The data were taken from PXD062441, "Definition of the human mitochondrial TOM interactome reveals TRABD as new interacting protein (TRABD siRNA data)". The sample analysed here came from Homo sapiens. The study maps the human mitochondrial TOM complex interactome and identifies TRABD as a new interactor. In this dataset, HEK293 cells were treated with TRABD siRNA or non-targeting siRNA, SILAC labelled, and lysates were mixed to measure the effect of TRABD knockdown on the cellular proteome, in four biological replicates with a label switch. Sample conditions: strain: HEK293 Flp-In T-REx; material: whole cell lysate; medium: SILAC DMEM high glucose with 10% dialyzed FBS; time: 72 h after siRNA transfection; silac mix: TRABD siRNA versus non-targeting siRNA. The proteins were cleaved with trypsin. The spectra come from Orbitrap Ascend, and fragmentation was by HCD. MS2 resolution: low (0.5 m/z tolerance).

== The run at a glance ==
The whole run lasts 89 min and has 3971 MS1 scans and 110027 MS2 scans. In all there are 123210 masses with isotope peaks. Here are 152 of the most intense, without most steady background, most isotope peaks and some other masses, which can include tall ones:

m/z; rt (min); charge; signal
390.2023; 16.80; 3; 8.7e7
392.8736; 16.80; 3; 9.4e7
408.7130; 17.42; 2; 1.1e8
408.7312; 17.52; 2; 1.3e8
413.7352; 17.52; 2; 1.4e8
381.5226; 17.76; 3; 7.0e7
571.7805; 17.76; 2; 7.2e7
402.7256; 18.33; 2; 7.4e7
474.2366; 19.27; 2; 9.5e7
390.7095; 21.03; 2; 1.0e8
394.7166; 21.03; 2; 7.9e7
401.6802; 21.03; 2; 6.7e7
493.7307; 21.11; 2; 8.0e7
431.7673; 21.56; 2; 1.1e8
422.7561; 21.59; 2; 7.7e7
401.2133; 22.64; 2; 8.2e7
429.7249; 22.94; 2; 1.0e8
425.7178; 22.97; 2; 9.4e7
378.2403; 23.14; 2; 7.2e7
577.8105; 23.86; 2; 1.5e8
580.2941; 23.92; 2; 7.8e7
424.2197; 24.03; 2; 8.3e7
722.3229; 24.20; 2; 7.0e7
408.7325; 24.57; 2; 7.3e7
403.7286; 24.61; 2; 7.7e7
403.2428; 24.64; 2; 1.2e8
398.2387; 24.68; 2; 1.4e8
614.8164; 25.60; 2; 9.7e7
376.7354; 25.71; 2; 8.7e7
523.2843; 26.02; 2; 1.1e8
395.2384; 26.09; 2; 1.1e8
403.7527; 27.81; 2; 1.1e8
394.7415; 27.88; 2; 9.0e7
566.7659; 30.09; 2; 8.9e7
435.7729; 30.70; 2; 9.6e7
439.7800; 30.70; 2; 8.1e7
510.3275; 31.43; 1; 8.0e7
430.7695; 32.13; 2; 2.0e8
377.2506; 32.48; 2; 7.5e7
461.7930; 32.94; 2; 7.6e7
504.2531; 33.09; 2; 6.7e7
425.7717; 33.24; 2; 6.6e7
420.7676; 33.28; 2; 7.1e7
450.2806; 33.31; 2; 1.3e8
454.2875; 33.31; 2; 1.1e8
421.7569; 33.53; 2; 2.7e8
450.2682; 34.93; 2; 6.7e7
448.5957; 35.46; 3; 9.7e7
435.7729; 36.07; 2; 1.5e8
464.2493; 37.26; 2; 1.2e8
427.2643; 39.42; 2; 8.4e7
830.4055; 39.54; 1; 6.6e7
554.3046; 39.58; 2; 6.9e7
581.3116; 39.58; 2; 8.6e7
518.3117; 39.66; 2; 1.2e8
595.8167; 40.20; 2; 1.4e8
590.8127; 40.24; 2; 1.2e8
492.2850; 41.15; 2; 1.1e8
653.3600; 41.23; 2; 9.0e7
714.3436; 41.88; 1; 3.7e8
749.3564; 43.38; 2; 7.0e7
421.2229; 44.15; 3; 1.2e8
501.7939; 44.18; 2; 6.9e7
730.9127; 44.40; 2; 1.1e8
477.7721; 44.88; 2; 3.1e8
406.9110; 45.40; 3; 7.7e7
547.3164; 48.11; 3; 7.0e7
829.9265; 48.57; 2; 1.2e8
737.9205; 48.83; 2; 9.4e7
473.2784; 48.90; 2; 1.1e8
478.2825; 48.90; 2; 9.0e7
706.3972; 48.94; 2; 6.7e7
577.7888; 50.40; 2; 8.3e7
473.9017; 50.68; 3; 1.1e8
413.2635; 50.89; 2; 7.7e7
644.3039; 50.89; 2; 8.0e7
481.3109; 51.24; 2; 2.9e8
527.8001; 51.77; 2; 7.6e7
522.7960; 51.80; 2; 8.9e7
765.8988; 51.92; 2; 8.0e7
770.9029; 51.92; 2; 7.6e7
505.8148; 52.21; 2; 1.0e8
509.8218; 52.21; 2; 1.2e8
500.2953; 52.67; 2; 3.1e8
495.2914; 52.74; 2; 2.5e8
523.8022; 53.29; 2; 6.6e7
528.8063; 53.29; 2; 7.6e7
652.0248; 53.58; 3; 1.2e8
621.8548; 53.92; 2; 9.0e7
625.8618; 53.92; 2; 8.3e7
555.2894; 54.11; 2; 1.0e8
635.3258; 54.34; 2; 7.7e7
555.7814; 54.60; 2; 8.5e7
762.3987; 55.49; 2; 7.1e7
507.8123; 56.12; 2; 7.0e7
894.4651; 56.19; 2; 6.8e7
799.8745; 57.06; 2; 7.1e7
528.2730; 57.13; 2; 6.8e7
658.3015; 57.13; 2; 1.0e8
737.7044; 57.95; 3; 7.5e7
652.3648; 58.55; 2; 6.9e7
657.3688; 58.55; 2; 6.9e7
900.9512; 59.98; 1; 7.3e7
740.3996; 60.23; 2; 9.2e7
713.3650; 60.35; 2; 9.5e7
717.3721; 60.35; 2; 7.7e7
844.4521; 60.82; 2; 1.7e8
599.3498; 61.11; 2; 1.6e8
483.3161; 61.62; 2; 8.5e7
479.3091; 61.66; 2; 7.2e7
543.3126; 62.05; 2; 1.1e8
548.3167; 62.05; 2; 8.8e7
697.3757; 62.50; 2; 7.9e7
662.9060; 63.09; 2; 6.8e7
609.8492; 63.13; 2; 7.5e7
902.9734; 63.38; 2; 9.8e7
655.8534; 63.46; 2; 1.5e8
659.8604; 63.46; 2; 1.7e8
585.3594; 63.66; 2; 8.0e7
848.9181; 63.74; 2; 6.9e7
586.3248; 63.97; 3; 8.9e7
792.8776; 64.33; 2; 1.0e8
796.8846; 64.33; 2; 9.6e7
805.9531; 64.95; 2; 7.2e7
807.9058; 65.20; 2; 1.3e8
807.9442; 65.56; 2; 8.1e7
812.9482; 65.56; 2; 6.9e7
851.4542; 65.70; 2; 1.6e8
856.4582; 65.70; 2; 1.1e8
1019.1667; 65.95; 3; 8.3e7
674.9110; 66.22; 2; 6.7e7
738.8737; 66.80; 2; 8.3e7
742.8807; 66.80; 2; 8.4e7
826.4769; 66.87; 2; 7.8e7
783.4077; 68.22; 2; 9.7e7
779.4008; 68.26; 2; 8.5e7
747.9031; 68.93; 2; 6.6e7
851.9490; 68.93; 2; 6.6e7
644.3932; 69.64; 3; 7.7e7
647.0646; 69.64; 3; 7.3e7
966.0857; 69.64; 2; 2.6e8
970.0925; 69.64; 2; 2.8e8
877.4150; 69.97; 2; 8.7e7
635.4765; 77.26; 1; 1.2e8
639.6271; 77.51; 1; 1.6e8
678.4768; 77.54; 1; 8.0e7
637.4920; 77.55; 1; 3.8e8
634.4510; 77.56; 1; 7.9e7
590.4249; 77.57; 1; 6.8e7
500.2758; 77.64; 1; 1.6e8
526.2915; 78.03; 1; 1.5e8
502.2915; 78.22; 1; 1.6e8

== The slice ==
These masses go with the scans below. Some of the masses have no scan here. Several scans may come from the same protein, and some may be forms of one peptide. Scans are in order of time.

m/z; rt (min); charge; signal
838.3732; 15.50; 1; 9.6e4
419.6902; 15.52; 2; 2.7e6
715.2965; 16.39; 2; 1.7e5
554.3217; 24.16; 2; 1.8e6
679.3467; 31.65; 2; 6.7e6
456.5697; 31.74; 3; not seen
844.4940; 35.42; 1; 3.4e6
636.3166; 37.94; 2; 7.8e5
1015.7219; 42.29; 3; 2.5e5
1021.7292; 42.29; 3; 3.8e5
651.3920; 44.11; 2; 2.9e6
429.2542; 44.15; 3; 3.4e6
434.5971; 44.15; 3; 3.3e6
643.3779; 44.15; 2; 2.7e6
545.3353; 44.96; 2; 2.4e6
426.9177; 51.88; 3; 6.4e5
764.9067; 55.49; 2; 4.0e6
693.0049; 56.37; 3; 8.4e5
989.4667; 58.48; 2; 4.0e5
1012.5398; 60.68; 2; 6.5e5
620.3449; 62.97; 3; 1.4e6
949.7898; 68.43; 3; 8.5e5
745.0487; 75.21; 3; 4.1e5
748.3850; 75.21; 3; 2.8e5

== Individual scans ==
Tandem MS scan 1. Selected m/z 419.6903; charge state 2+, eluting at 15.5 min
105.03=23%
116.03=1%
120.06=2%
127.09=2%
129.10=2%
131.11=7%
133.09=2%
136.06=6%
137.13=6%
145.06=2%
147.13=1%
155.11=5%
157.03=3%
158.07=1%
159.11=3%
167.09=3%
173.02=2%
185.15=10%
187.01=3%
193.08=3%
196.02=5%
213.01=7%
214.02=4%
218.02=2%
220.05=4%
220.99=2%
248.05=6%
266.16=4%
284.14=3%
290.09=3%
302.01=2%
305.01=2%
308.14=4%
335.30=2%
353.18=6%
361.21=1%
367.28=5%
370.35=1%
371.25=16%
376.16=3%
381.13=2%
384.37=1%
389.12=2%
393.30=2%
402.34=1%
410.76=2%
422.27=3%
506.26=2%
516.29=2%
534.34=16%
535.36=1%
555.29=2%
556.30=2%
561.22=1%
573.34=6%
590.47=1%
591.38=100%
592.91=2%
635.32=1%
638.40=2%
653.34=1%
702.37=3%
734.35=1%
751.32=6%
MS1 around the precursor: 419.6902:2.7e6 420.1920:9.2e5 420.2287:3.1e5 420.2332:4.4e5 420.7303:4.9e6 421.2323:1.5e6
Shortlist: {"SC(cam)GYSVR(+10)": "confident"}
Annotation: Y immonium 136.06, y1-H2O 167.09, y1 185.15, a2 220.05, b2 248.05, y2-H2O 266.16, y2 284.14, b3 305.01, y3-H2O 353.18, y3 371.25, y6++ 376.16, parent-H2O++ 410.76, y4-H2O 516.29, y4 534.34, y4 isotope 535.36, y5-H2O 573.34, y5 591.38, y6 751.32

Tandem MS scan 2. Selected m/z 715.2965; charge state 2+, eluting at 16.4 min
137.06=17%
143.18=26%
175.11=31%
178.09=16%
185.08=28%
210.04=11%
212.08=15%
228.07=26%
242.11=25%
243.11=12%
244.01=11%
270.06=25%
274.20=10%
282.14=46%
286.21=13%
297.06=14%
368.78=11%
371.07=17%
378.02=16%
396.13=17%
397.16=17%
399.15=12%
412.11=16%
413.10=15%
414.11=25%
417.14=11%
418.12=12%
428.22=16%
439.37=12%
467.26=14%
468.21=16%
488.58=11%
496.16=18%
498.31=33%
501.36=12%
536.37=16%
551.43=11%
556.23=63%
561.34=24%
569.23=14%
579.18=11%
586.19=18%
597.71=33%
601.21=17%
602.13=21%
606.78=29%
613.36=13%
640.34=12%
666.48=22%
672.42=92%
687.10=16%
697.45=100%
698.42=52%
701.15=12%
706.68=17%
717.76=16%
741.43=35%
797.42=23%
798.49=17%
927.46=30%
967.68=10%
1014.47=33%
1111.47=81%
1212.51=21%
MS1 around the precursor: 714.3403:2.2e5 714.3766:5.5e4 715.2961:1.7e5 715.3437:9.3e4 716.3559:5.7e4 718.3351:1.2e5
Shortlist: {"GC(cam)TPSGEGADSEPR(+10)": "confident"}
Annotation: y1 185.08, y2 282.14, y4 498.31, y11++ 556.23, y12++ 606.78, y5 613.36, y7 741.43, y9 927.46, y10 1014.47, y11 1111.47, y12 1212.51

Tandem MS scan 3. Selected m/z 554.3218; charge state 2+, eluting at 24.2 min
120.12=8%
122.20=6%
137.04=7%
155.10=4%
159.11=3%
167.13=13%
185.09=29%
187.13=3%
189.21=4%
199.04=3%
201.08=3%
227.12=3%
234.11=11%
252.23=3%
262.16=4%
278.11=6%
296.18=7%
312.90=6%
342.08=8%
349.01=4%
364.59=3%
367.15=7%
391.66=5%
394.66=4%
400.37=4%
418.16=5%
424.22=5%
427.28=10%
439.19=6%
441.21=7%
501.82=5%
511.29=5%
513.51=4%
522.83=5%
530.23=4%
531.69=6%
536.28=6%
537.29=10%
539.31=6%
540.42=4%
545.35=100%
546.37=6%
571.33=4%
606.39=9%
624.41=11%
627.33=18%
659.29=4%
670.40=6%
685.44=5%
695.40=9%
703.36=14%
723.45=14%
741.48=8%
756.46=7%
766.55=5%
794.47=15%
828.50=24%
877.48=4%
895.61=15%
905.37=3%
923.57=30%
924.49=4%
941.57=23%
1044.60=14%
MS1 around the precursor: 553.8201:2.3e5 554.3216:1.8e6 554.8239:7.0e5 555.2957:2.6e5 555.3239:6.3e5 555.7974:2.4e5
Shortlist: {"R(+10)ISAVSVAER(+10)": "confident"}
Annotation: y1-H2O 167.13, y1 185.09, a2 252.23, b2-H2O 262.16, y2-H2O 296.18, b5 537.29, parent-H2O++ 545.35, y5 571.33, b6-H2O 606.39, b6 624.41, y6 670.40, a7 695.40, b7 723.45, y7 741.48, a8 766.55, b8 794.47, y8 828.50, a9 895.61, b9 923.57, y9 941.57

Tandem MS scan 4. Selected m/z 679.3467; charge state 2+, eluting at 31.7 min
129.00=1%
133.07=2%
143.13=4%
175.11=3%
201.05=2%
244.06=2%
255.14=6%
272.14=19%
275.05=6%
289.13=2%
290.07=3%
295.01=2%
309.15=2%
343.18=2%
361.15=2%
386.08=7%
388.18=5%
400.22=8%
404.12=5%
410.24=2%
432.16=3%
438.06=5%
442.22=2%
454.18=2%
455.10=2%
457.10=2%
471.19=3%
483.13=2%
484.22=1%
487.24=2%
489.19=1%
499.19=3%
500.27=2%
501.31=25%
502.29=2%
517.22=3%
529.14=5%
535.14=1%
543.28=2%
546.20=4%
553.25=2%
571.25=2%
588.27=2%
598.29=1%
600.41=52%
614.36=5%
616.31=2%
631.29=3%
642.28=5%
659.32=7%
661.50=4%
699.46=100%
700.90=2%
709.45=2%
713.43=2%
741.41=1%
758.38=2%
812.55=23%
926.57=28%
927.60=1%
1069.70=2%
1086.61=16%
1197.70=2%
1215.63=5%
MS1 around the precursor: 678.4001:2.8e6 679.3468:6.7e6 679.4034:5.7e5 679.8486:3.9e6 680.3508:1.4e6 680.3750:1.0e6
Shortlist: {"AAEC(cam)NIVVTQPR": "confident"}
Annotation: b2 143.13, y1 175.11, b3 or y2 272.14, y3 400.22, a4 404.12, b4 432.16, y4 501.31, y4 isotope 502.29, b5-NH3 529.14, b5 546.20, y5 600.41, a6 631.29, b6-NH3 642.28, b6 659.32, y6 699.46, b7 758.38, y7 812.55, y8 926.57, y8 isotope 927.60, y9 1086.61, y10 1215.63

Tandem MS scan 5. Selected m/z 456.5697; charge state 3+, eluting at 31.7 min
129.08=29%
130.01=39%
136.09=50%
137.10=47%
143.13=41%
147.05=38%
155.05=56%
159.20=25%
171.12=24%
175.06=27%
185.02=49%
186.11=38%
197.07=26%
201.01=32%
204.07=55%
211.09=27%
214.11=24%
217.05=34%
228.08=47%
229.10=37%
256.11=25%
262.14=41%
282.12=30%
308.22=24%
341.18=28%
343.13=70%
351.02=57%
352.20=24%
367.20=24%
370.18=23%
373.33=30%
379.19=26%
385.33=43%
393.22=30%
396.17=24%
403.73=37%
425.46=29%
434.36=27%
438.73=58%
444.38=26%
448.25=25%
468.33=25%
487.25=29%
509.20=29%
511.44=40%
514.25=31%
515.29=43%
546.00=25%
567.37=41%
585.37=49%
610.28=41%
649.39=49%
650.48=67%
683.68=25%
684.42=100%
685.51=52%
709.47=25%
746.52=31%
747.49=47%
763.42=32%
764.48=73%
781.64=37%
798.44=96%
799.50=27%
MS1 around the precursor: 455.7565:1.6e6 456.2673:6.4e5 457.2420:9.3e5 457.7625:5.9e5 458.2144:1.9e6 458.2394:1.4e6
Compared with scan 4, this peptide measures about 10.01 Da heavier. The peaks in common include scan 4's b2 and b5. Shifted by that mass: that scan's y1 to 185.02, y4 to 511.44, y5 to 610.28, y6 to 709.47.
Shortlist: {"AAEC(cam)NIVVTQPR(+10)": "likely"}
Annotation: b2 143.13, y1 185.02, y4++ 256.11, y2 282.12, y3-NH3 393.22, y4 511.44, b5 546.00, y5 610.28, y6 709.47

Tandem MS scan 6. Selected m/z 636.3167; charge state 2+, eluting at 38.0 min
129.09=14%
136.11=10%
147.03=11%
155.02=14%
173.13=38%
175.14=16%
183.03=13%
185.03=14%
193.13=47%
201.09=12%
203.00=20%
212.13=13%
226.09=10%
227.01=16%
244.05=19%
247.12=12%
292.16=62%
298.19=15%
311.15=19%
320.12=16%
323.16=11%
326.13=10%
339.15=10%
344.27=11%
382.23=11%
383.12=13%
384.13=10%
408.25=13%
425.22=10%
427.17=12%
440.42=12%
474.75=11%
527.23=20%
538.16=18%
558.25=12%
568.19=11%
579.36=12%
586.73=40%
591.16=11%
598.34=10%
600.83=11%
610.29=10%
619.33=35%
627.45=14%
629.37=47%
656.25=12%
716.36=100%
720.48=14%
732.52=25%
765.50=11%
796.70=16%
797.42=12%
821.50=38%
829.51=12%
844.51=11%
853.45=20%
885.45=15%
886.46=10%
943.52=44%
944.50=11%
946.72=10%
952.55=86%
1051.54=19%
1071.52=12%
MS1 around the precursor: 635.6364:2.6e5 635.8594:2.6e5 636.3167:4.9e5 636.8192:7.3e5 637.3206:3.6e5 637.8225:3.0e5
Shortlist: {"EAQNLSAMEIR(+10)": "confident"}
Annotation: a2 173.13, b2-H2O 183.03, y1 185.03, b2 201.09, y2 298.19, b3-H2O 311.15, b4-H2O 425.22, y3 427.17, y4 558.25, parent-H2O++ 627.45, y5 629.37, y6 716.36, y7 829.51, y8 943.52, y8 isotope 944.50, y9 1071.52

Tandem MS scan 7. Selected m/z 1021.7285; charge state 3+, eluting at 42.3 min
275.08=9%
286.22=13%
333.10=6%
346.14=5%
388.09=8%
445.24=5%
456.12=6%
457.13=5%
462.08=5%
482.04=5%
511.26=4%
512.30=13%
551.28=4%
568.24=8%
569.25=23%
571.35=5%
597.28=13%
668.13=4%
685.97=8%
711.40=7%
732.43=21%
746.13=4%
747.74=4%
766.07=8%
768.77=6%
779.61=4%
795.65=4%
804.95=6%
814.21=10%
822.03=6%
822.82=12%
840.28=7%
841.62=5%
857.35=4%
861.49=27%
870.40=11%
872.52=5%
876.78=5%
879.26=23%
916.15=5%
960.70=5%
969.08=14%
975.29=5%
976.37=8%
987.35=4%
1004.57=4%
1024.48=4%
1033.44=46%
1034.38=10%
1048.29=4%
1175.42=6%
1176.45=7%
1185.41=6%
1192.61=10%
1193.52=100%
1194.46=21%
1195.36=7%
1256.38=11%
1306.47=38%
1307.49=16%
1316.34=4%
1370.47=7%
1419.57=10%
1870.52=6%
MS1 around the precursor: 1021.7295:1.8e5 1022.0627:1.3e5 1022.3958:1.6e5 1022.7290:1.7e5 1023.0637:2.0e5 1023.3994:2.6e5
Shortlist: {"DK(+8)DDDGGEDDDANC(cam)NLIC(cam)GDEYGPETR(+10)": "confident"}
Annotation: y2 286.22, b4 482.04, y4 512.30, y5-H2O 551.28, y5 569.25, b5 597.28, b13++ 685.97, b7 711.40, y6 732.43, b14++ 766.07, b15-H2O++ or b15-NH3++ 814.21, b15++ 822.82, b8 840.28, y7 861.49, b16-H2O++ 870.40, b16++ 879.26, y8 976.37, y9 1033.44, y9 isotope 1034.38, y10-H2O 1175.42, y10-NH3 1176.45, b11 1185.41, y10 1193.52, y10 isotope 1194.46, b12 1256.38, y11 1306.47, y11 isotope 1307.49, b13 1370.47, y12 1419.57

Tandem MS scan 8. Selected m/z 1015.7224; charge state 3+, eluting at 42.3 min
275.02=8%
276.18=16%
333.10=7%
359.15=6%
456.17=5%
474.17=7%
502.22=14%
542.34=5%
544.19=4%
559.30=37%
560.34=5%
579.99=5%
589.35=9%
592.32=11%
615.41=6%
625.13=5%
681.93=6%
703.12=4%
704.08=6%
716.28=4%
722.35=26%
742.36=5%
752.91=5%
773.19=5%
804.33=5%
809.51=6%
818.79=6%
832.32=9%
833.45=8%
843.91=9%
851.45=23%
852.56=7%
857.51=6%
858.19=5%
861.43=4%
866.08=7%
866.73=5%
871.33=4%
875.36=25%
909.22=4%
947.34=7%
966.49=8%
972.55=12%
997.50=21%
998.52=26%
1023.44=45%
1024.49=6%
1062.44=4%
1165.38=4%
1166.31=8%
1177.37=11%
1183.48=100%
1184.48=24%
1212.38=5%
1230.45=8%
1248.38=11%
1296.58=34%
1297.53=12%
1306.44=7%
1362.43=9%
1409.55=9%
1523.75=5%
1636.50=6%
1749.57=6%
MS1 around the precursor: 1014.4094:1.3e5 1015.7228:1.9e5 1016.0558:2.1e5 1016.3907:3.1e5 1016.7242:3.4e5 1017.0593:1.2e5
Shortlist: {"DKDDDGGEDDDANC(cam)NLIC(cam)GDEYGPETR": "confident"}
Annotation: y2 276.18, b3 359.15, b4-H2O 456.17, b4 474.17, y4 502.22, y5-NH3 542.34, y5 559.30, y5 isotope 560.34, b11++ or b5 589.35, y10++ 592.32, b13++ 681.93, b7 703.12, y6 722.35, b14-H2O++ 752.91, a8 804.33, b15++ 818.79, b8 832.32, y7 851.45, y7 isotope 852.56, b16++ 875.36, b9 947.34, y8 966.49, y9 1023.44, y9 isotope 1024.49, b10 1062.44, y10-H2O 1165.38, b11 1177.37, y10 1183.48, y10 isotope 1184.48, b12-H2O 1230.45, b12 1248.38, y11 1296.58, y11 isotope 1297.53, b13 1362.43, y12 1409.55, y13 1523.75, b15 1636.50, b16 1749.57

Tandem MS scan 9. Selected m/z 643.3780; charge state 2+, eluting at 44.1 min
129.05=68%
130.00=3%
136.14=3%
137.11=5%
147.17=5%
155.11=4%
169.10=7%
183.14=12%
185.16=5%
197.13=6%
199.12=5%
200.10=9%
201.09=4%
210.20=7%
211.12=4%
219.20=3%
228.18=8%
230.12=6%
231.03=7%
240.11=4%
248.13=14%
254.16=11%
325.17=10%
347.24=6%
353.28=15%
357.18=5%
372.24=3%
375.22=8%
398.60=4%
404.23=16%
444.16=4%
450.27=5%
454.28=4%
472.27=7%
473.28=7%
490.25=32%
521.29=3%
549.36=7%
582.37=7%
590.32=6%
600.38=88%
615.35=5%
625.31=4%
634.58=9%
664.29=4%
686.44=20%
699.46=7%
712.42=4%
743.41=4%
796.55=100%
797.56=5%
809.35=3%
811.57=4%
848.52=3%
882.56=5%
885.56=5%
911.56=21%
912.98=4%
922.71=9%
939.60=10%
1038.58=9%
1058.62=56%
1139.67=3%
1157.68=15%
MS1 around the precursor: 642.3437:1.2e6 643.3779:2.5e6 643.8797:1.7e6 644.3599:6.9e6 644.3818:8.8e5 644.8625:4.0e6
Shortlist: {"KVFDPVPVGVTK": "confident"}
Annotation: y1-H2O 129.05, y1 147.17, a2 200.10, b2-H2O 210.20, b2 228.18, y2-H2O 230.12, y2 248.13, b3-H2O 357.18, b3 375.22, y4 404.23, b4-H2O 472.27, b4 490.25, y6-H2O 582.37, y6 600.38, parent-H2O++ 634.58, b6 686.44, y7 699.46, y8 796.55, y8 isotope 797.56, b8 882.56, y9 911.56, b9 939.60, b10 1038.58, y10 1058.62, y11 1157.68

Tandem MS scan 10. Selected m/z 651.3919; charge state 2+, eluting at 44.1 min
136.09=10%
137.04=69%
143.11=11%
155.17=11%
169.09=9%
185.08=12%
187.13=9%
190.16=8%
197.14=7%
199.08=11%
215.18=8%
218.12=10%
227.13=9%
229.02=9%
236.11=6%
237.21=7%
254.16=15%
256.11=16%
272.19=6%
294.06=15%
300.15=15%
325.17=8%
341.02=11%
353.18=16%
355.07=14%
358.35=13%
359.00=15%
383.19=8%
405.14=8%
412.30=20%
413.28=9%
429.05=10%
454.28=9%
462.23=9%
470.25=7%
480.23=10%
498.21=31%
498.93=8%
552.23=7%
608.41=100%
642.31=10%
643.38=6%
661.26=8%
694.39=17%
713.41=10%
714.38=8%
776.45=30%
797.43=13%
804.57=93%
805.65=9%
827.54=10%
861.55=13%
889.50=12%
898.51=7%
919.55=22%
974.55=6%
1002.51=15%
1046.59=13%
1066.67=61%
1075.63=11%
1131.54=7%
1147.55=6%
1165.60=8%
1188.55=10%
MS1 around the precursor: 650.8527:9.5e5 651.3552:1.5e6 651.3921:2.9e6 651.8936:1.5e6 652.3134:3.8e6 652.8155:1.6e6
Shortlist: {"K(+8)VFDPVPVGVTK(+8)": "confident"}
Annotation: y1-H2O 137.04, y1 155.17, b2-H2O 218.12, b2 236.11, y2 256.11, b3 383.19, y4 412.30, a4 470.25, b4-H2O 480.23, b4 498.21, y6 608.41, parent-H2O++ 642.31, b6 694.39, y8 804.57, y8 isotope 805.65, y9 919.55, b10 1046.59, y10 1066.67, y11 1165.60

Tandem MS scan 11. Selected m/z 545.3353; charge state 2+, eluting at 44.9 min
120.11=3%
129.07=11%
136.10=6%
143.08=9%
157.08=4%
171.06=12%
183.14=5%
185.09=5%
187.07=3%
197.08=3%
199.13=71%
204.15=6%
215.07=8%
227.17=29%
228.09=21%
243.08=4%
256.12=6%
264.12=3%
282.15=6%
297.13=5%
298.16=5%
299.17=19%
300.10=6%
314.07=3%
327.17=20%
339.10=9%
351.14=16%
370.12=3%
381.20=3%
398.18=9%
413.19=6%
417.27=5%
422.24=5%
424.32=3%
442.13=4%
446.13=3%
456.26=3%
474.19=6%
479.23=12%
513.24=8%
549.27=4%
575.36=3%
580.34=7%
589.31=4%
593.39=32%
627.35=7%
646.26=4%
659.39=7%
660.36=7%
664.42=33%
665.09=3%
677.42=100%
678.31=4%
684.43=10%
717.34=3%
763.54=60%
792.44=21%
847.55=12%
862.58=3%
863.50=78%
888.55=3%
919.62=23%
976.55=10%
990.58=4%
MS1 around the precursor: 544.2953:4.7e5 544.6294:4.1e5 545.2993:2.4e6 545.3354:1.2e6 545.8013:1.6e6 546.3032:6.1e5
Shortlist: {"VAGVVAPTLPR(+10)": "confident"}
Annotation: a2 143.08, b2 171.06, y1 185.09, y2-H2O 264.12, y2 282.15, a4 299.17, b4 327.17, b6-H2O or y4-NH3 479.23, y5-H2O 575.36, y5 593.39, y6 664.42, b8-H2O 677.42, b8-H2O isotope 678.31, y7 763.54, y8 862.58, y9 919.62, y10 990.58

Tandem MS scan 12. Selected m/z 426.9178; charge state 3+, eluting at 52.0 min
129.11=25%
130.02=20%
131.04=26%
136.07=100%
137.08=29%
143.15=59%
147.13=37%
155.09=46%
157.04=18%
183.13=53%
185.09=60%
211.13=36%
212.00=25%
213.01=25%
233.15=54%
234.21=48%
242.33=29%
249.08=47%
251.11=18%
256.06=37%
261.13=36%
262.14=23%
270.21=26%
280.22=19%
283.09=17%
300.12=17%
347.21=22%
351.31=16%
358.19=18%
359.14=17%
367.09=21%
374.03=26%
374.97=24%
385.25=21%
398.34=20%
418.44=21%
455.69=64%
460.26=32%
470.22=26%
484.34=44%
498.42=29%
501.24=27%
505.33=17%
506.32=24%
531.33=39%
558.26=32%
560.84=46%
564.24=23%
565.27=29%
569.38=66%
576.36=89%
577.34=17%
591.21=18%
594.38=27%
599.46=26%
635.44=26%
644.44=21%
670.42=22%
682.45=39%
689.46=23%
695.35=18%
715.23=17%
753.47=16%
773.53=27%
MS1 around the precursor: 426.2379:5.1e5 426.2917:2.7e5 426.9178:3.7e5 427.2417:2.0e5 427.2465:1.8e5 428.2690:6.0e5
Shortlist: {"(cam)-TPLHEIALSIK": "likely"}
Annotation: y1 147.13, b2 256.06, y3 347.21, y8++ 455.69, y4 460.26, b4 506.32, y5 531.33, y10++ 560.84, b5 635.44, y6 644.44, y7 773.53

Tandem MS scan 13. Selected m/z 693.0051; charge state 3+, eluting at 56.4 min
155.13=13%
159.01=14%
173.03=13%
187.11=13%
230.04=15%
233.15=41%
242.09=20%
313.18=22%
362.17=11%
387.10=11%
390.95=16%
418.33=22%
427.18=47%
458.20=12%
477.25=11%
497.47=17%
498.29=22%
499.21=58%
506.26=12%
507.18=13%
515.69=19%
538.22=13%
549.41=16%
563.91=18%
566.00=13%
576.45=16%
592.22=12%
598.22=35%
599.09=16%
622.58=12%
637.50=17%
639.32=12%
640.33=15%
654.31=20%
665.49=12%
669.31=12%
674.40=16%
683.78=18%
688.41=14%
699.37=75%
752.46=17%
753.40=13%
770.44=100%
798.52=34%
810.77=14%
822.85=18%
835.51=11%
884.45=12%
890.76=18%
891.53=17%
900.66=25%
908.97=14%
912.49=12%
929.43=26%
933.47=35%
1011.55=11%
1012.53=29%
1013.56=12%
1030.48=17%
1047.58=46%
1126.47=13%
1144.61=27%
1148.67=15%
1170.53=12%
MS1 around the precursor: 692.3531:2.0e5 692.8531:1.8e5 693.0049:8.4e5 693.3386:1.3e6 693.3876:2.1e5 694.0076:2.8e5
Shortlist: {"LFTAHNNMTNYATVWASK(+8)": "confident"}
Annotation: y1 155.13, W immonium 159.01, a2 233.15, y2 242.09, y3 313.18, b3 362.17, y4 499.21, b9++ 515.69, b10-H2O++ 563.91, y5 598.22, y5 isotope 599.09, y11++ 640.33, b11++ 654.31, y6 699.37, y7-H2O 752.46, y7 770.44, b7 798.52, y14++ 822.85, y16++ 908.97, b8 929.43, y8 933.47, b9 1030.48, y9 1047.58, b10-H2O 1126.47, b10 1144.61, y10 1148.67

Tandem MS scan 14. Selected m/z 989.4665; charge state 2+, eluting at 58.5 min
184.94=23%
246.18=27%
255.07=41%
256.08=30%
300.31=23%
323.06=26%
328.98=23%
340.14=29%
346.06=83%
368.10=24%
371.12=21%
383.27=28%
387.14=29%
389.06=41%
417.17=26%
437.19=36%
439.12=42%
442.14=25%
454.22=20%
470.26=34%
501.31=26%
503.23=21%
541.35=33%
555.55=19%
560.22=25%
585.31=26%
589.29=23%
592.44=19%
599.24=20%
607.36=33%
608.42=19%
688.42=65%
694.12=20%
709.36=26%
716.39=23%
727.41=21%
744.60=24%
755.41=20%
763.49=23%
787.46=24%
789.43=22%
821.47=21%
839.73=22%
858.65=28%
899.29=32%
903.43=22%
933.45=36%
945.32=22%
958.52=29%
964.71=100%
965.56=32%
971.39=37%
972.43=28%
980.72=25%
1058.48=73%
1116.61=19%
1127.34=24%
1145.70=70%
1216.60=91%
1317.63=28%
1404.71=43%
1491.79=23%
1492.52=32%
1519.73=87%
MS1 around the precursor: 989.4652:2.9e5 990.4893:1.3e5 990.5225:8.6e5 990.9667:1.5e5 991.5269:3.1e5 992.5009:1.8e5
Shortlist: {"ANC(cam)IDSTASAEAVFASEVK(+8)": "confident"}
Annotation: b3-NH3 328.98, b3 346.06, y3 383.27, b4-NH3 442.14, y4 470.26, y5 541.35, y6 688.42, y7 787.46, b9-NH3 903.43, parent-H2O++ 980.72, y10 1058.48, y11 1145.70, y12 1216.60, y13 1317.63, y14 1404.71, y15 1519.73

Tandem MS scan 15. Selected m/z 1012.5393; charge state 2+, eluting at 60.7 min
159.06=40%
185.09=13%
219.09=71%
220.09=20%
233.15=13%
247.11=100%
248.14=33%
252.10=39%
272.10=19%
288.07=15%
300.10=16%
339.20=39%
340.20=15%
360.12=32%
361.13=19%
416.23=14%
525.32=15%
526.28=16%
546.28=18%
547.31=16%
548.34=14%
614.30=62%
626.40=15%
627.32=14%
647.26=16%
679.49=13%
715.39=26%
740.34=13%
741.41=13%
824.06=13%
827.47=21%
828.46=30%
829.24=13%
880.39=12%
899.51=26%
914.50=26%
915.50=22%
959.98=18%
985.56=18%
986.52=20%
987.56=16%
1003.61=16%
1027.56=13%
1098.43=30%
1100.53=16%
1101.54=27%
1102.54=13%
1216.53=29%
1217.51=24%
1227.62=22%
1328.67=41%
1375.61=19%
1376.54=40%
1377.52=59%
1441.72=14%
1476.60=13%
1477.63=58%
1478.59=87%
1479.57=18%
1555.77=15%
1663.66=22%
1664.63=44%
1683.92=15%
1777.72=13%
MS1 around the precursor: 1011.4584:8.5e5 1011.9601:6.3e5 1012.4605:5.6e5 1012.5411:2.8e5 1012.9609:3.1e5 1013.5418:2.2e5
Shortlist: {"GLGLGANLTEAQALTPTGPSR": "confident"}
Annotation: y4 416.23, y6 614.30, b8-NH3 679.49, y7 715.39, y8 828.46, y9 899.51, parent-H2O++ 1003.61, y10 1027.56, y11 1098.43, y12 1227.62, y13 1328.67, y14 1441.72, y15 1555.77, y17 1683.92

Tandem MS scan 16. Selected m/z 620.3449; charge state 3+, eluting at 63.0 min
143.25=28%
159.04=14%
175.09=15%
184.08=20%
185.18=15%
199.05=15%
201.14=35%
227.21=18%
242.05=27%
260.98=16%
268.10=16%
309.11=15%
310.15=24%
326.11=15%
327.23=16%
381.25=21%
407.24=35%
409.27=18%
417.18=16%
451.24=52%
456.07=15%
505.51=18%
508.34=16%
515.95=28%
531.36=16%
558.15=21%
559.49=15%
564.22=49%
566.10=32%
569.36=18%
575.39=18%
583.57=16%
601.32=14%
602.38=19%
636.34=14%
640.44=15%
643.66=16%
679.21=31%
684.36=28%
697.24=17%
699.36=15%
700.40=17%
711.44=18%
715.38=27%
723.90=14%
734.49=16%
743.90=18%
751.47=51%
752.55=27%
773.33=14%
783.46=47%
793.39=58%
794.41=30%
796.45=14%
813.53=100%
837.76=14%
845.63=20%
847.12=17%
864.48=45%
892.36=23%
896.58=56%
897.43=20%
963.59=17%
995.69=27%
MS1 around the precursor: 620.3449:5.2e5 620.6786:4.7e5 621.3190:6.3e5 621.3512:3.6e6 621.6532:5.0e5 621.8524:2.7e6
Shortlist: {"K(+8)VQSDGQIVLVDDWIK(+8)": "confident"}
Annotation: W immonium 159.04, y2 268.10, b4 451.24, b5 566.10, y4 569.36, y5 684.36, b7 751.47, b7 isotope 752.55, y6 783.46, b14++ 796.45, b8 864.48, y7 896.58, y7 isotope 897.43, b9 963.59, y8 995.69

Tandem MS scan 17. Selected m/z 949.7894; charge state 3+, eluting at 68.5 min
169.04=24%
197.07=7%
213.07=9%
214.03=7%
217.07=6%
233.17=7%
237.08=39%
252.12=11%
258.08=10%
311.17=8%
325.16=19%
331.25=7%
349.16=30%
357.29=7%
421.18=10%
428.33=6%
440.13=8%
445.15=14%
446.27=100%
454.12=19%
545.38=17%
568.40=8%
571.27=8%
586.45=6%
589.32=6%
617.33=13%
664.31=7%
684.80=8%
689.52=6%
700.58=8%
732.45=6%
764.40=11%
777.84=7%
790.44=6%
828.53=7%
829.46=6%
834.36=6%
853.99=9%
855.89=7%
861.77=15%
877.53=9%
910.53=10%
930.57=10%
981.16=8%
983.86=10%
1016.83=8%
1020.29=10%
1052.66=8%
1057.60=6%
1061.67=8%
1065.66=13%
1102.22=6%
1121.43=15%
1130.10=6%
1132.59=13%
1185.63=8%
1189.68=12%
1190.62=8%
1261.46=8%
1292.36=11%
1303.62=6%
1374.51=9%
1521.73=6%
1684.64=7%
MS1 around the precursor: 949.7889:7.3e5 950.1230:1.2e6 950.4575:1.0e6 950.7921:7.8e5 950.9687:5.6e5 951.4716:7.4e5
Shortlist: {"TYPVQEYFLEDC(cam)IQMTHFVPPPK(+8)": "confident"}
Annotation: a2 237.08, y2 252.12, y3-H2O 331.25, y3 349.16, y4-H2O 428.33, y4 446.27, y5 545.38, b5-H2O 571.27, b5 589.32, b12-H2O++ 764.40, y14++ 853.99, y21+++ 861.77, y15++ 910.53, y8 930.57, y16++ 983.86, y9 1061.67, y17++ 1065.66, y18++ 1130.10, y10 1189.68, y10 isotope 1190.62, y21++ 1292.36

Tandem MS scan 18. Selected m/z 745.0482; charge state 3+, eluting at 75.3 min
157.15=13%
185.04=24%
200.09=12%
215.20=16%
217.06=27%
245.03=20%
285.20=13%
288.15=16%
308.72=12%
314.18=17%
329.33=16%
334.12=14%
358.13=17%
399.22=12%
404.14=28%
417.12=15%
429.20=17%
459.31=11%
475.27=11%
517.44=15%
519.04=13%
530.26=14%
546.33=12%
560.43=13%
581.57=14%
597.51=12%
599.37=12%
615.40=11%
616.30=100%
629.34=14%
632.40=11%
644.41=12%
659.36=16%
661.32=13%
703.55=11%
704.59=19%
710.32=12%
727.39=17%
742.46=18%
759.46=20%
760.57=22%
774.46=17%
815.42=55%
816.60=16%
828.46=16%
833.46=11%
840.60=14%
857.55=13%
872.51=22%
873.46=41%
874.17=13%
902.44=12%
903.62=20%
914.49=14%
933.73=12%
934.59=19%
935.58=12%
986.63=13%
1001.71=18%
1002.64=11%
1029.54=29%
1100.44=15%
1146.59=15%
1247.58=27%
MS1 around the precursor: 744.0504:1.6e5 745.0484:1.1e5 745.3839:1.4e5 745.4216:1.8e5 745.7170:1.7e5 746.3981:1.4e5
Shortlist: {"MLIAMVDVIFADVAQPDQTR": "confident"}
Annotation: a2 217.06, b2 245.03, y5++ 308.72, b3 358.13, y3 404.14, b4 429.20, b5 560.43, y5 616.30, b6 659.36, b13++ 710.32, b7 774.46, y7 815.42, y7 isotope 816.60, b8 873.46, y8 914.49, b9 986.63, y9 1029.54, y10 1100.44, y11 1247.58

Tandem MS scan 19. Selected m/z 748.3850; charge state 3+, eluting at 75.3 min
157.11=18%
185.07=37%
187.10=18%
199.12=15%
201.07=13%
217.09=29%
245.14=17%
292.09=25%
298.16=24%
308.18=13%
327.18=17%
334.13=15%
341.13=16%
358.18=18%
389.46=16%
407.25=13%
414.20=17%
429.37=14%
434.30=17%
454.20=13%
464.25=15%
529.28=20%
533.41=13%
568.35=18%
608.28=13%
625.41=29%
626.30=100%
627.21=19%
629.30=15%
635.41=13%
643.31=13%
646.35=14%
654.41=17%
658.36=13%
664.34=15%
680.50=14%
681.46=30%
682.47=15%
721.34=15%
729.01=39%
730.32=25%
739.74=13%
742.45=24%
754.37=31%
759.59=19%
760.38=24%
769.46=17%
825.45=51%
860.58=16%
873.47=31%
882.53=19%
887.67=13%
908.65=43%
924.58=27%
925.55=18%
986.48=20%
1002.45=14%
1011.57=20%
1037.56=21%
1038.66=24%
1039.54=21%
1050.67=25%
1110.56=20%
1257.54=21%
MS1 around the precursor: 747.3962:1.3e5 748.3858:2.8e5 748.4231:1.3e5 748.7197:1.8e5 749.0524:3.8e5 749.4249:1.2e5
Compared with scan 18, this peptide measures about 10.01 Da heavier. The peaks in common include that scan's b2, b3, b4, b8 and b9. Shifted by that mass: that scan's y3 to 414.20, y5 to 626.30, y7 to 825.45, y8 to 924.58, y9 to 1039.54.
Shortlist: {"MLIAMVDVIFADVAQPDQTR(+10)": "confident"}
Annotation: y1 185.07, a2 217.09, b2 245.14, b3 358.18, y3 414.20, b4 429.37, y4 529.28, y5-H2O 608.28, y5 626.30, y5 isotope 627.21, y11++ 629.30, parent-H2O+++ 742.45, y6 754.37, y7 825.45, b8 873.47, y8 924.58, y8 isotope 925.55, b9 986.48, y9 1039.54, y10 1110.56, y11 1257.54

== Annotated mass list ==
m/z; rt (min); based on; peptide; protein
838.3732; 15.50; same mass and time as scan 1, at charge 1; SC(cam)GYSVR(+10); DHX9
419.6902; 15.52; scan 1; SC(cam)GYSVR(+10); DHX9
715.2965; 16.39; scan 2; GC(cam)TPSGEGADSEPR(+10); GPKOW
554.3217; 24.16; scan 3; R(+10)ISAVSVAER(+10); DHX9
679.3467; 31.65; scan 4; AAEC(cam)NIVVTQPR; DHX9
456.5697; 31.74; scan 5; AAEC(cam)NIVVTQPR(+10) (uncertain); DHX9, if the peptide is right
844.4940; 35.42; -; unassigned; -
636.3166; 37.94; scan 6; EAQNLSAMEIR(+10); IARS2
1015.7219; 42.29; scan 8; DKDDDGGEDDDANC(cam)NLIC(cam)GDEYGPETR; DHX9
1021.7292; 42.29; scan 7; DK(+8)DDDGGEDDDANC(cam)NLIC(cam)GDEYGPETR(+10); DHX9
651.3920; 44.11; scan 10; K(+8)VFDPVPVGVTK(+8); DHX9
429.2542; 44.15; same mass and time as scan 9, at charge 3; KVFDPVPVGVTK; DHX9
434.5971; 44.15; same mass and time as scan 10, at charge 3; K(+8)VFDPVPVGVTK(+8); DHX9
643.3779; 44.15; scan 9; KVFDPVPVGVTK; DHX9
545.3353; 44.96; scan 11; VAGVVAPTLPR(+10); RECQL
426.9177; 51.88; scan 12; (cam)-TPLHEIALSIK (uncertain); DHX9, if the peptide is right
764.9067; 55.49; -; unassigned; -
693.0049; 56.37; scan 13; LFTAHNNMTNYATVWASK(+8); DHX9
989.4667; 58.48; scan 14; ANC(cam)IDSTASAEAVFASEVK(+8); FBL
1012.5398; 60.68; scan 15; GLGLGANLTEAQALTPTGPSR; GPKOW
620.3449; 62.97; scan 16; K(+8)VQSDGQIVLVDDWIK(+8); DHX9
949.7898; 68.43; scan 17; TYPVQEYFLEDC(cam)IQMTHFVPPPK(+8); DHX9
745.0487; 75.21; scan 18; MLIAMVDVIFADVAQPDQTR; FBL
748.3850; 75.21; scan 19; MLIAMVDVIFADVAQPDQTR(+10); FBL

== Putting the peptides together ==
- Scans 1, 3, 4, 7, 8, 9, 10, 13, 16 and 17: 8 peptides of ATP-dependent RNA helicase A (DHX9, Q08211). These scans cover residues 435-456, 468-474, 567-589, 595-621, 697-708, 738-755 and 1074-1089 of its 1270 residues. Scans 5 and 12 may belong here too.
- Scans 2 and 15: 2 peptides of G-patch domain and KOW motifs-containing protein (GPKOW, Q92917). These scans cover residues 136-149 and 202-222 of its 476 residues.
- Scans 14, 18 and 19: 2 peptides of rRNA 2'-O-methyltransferase fibrillarin (FBL, P22087). These scans cover residues 225-244 and 266-284 of its 321 residues.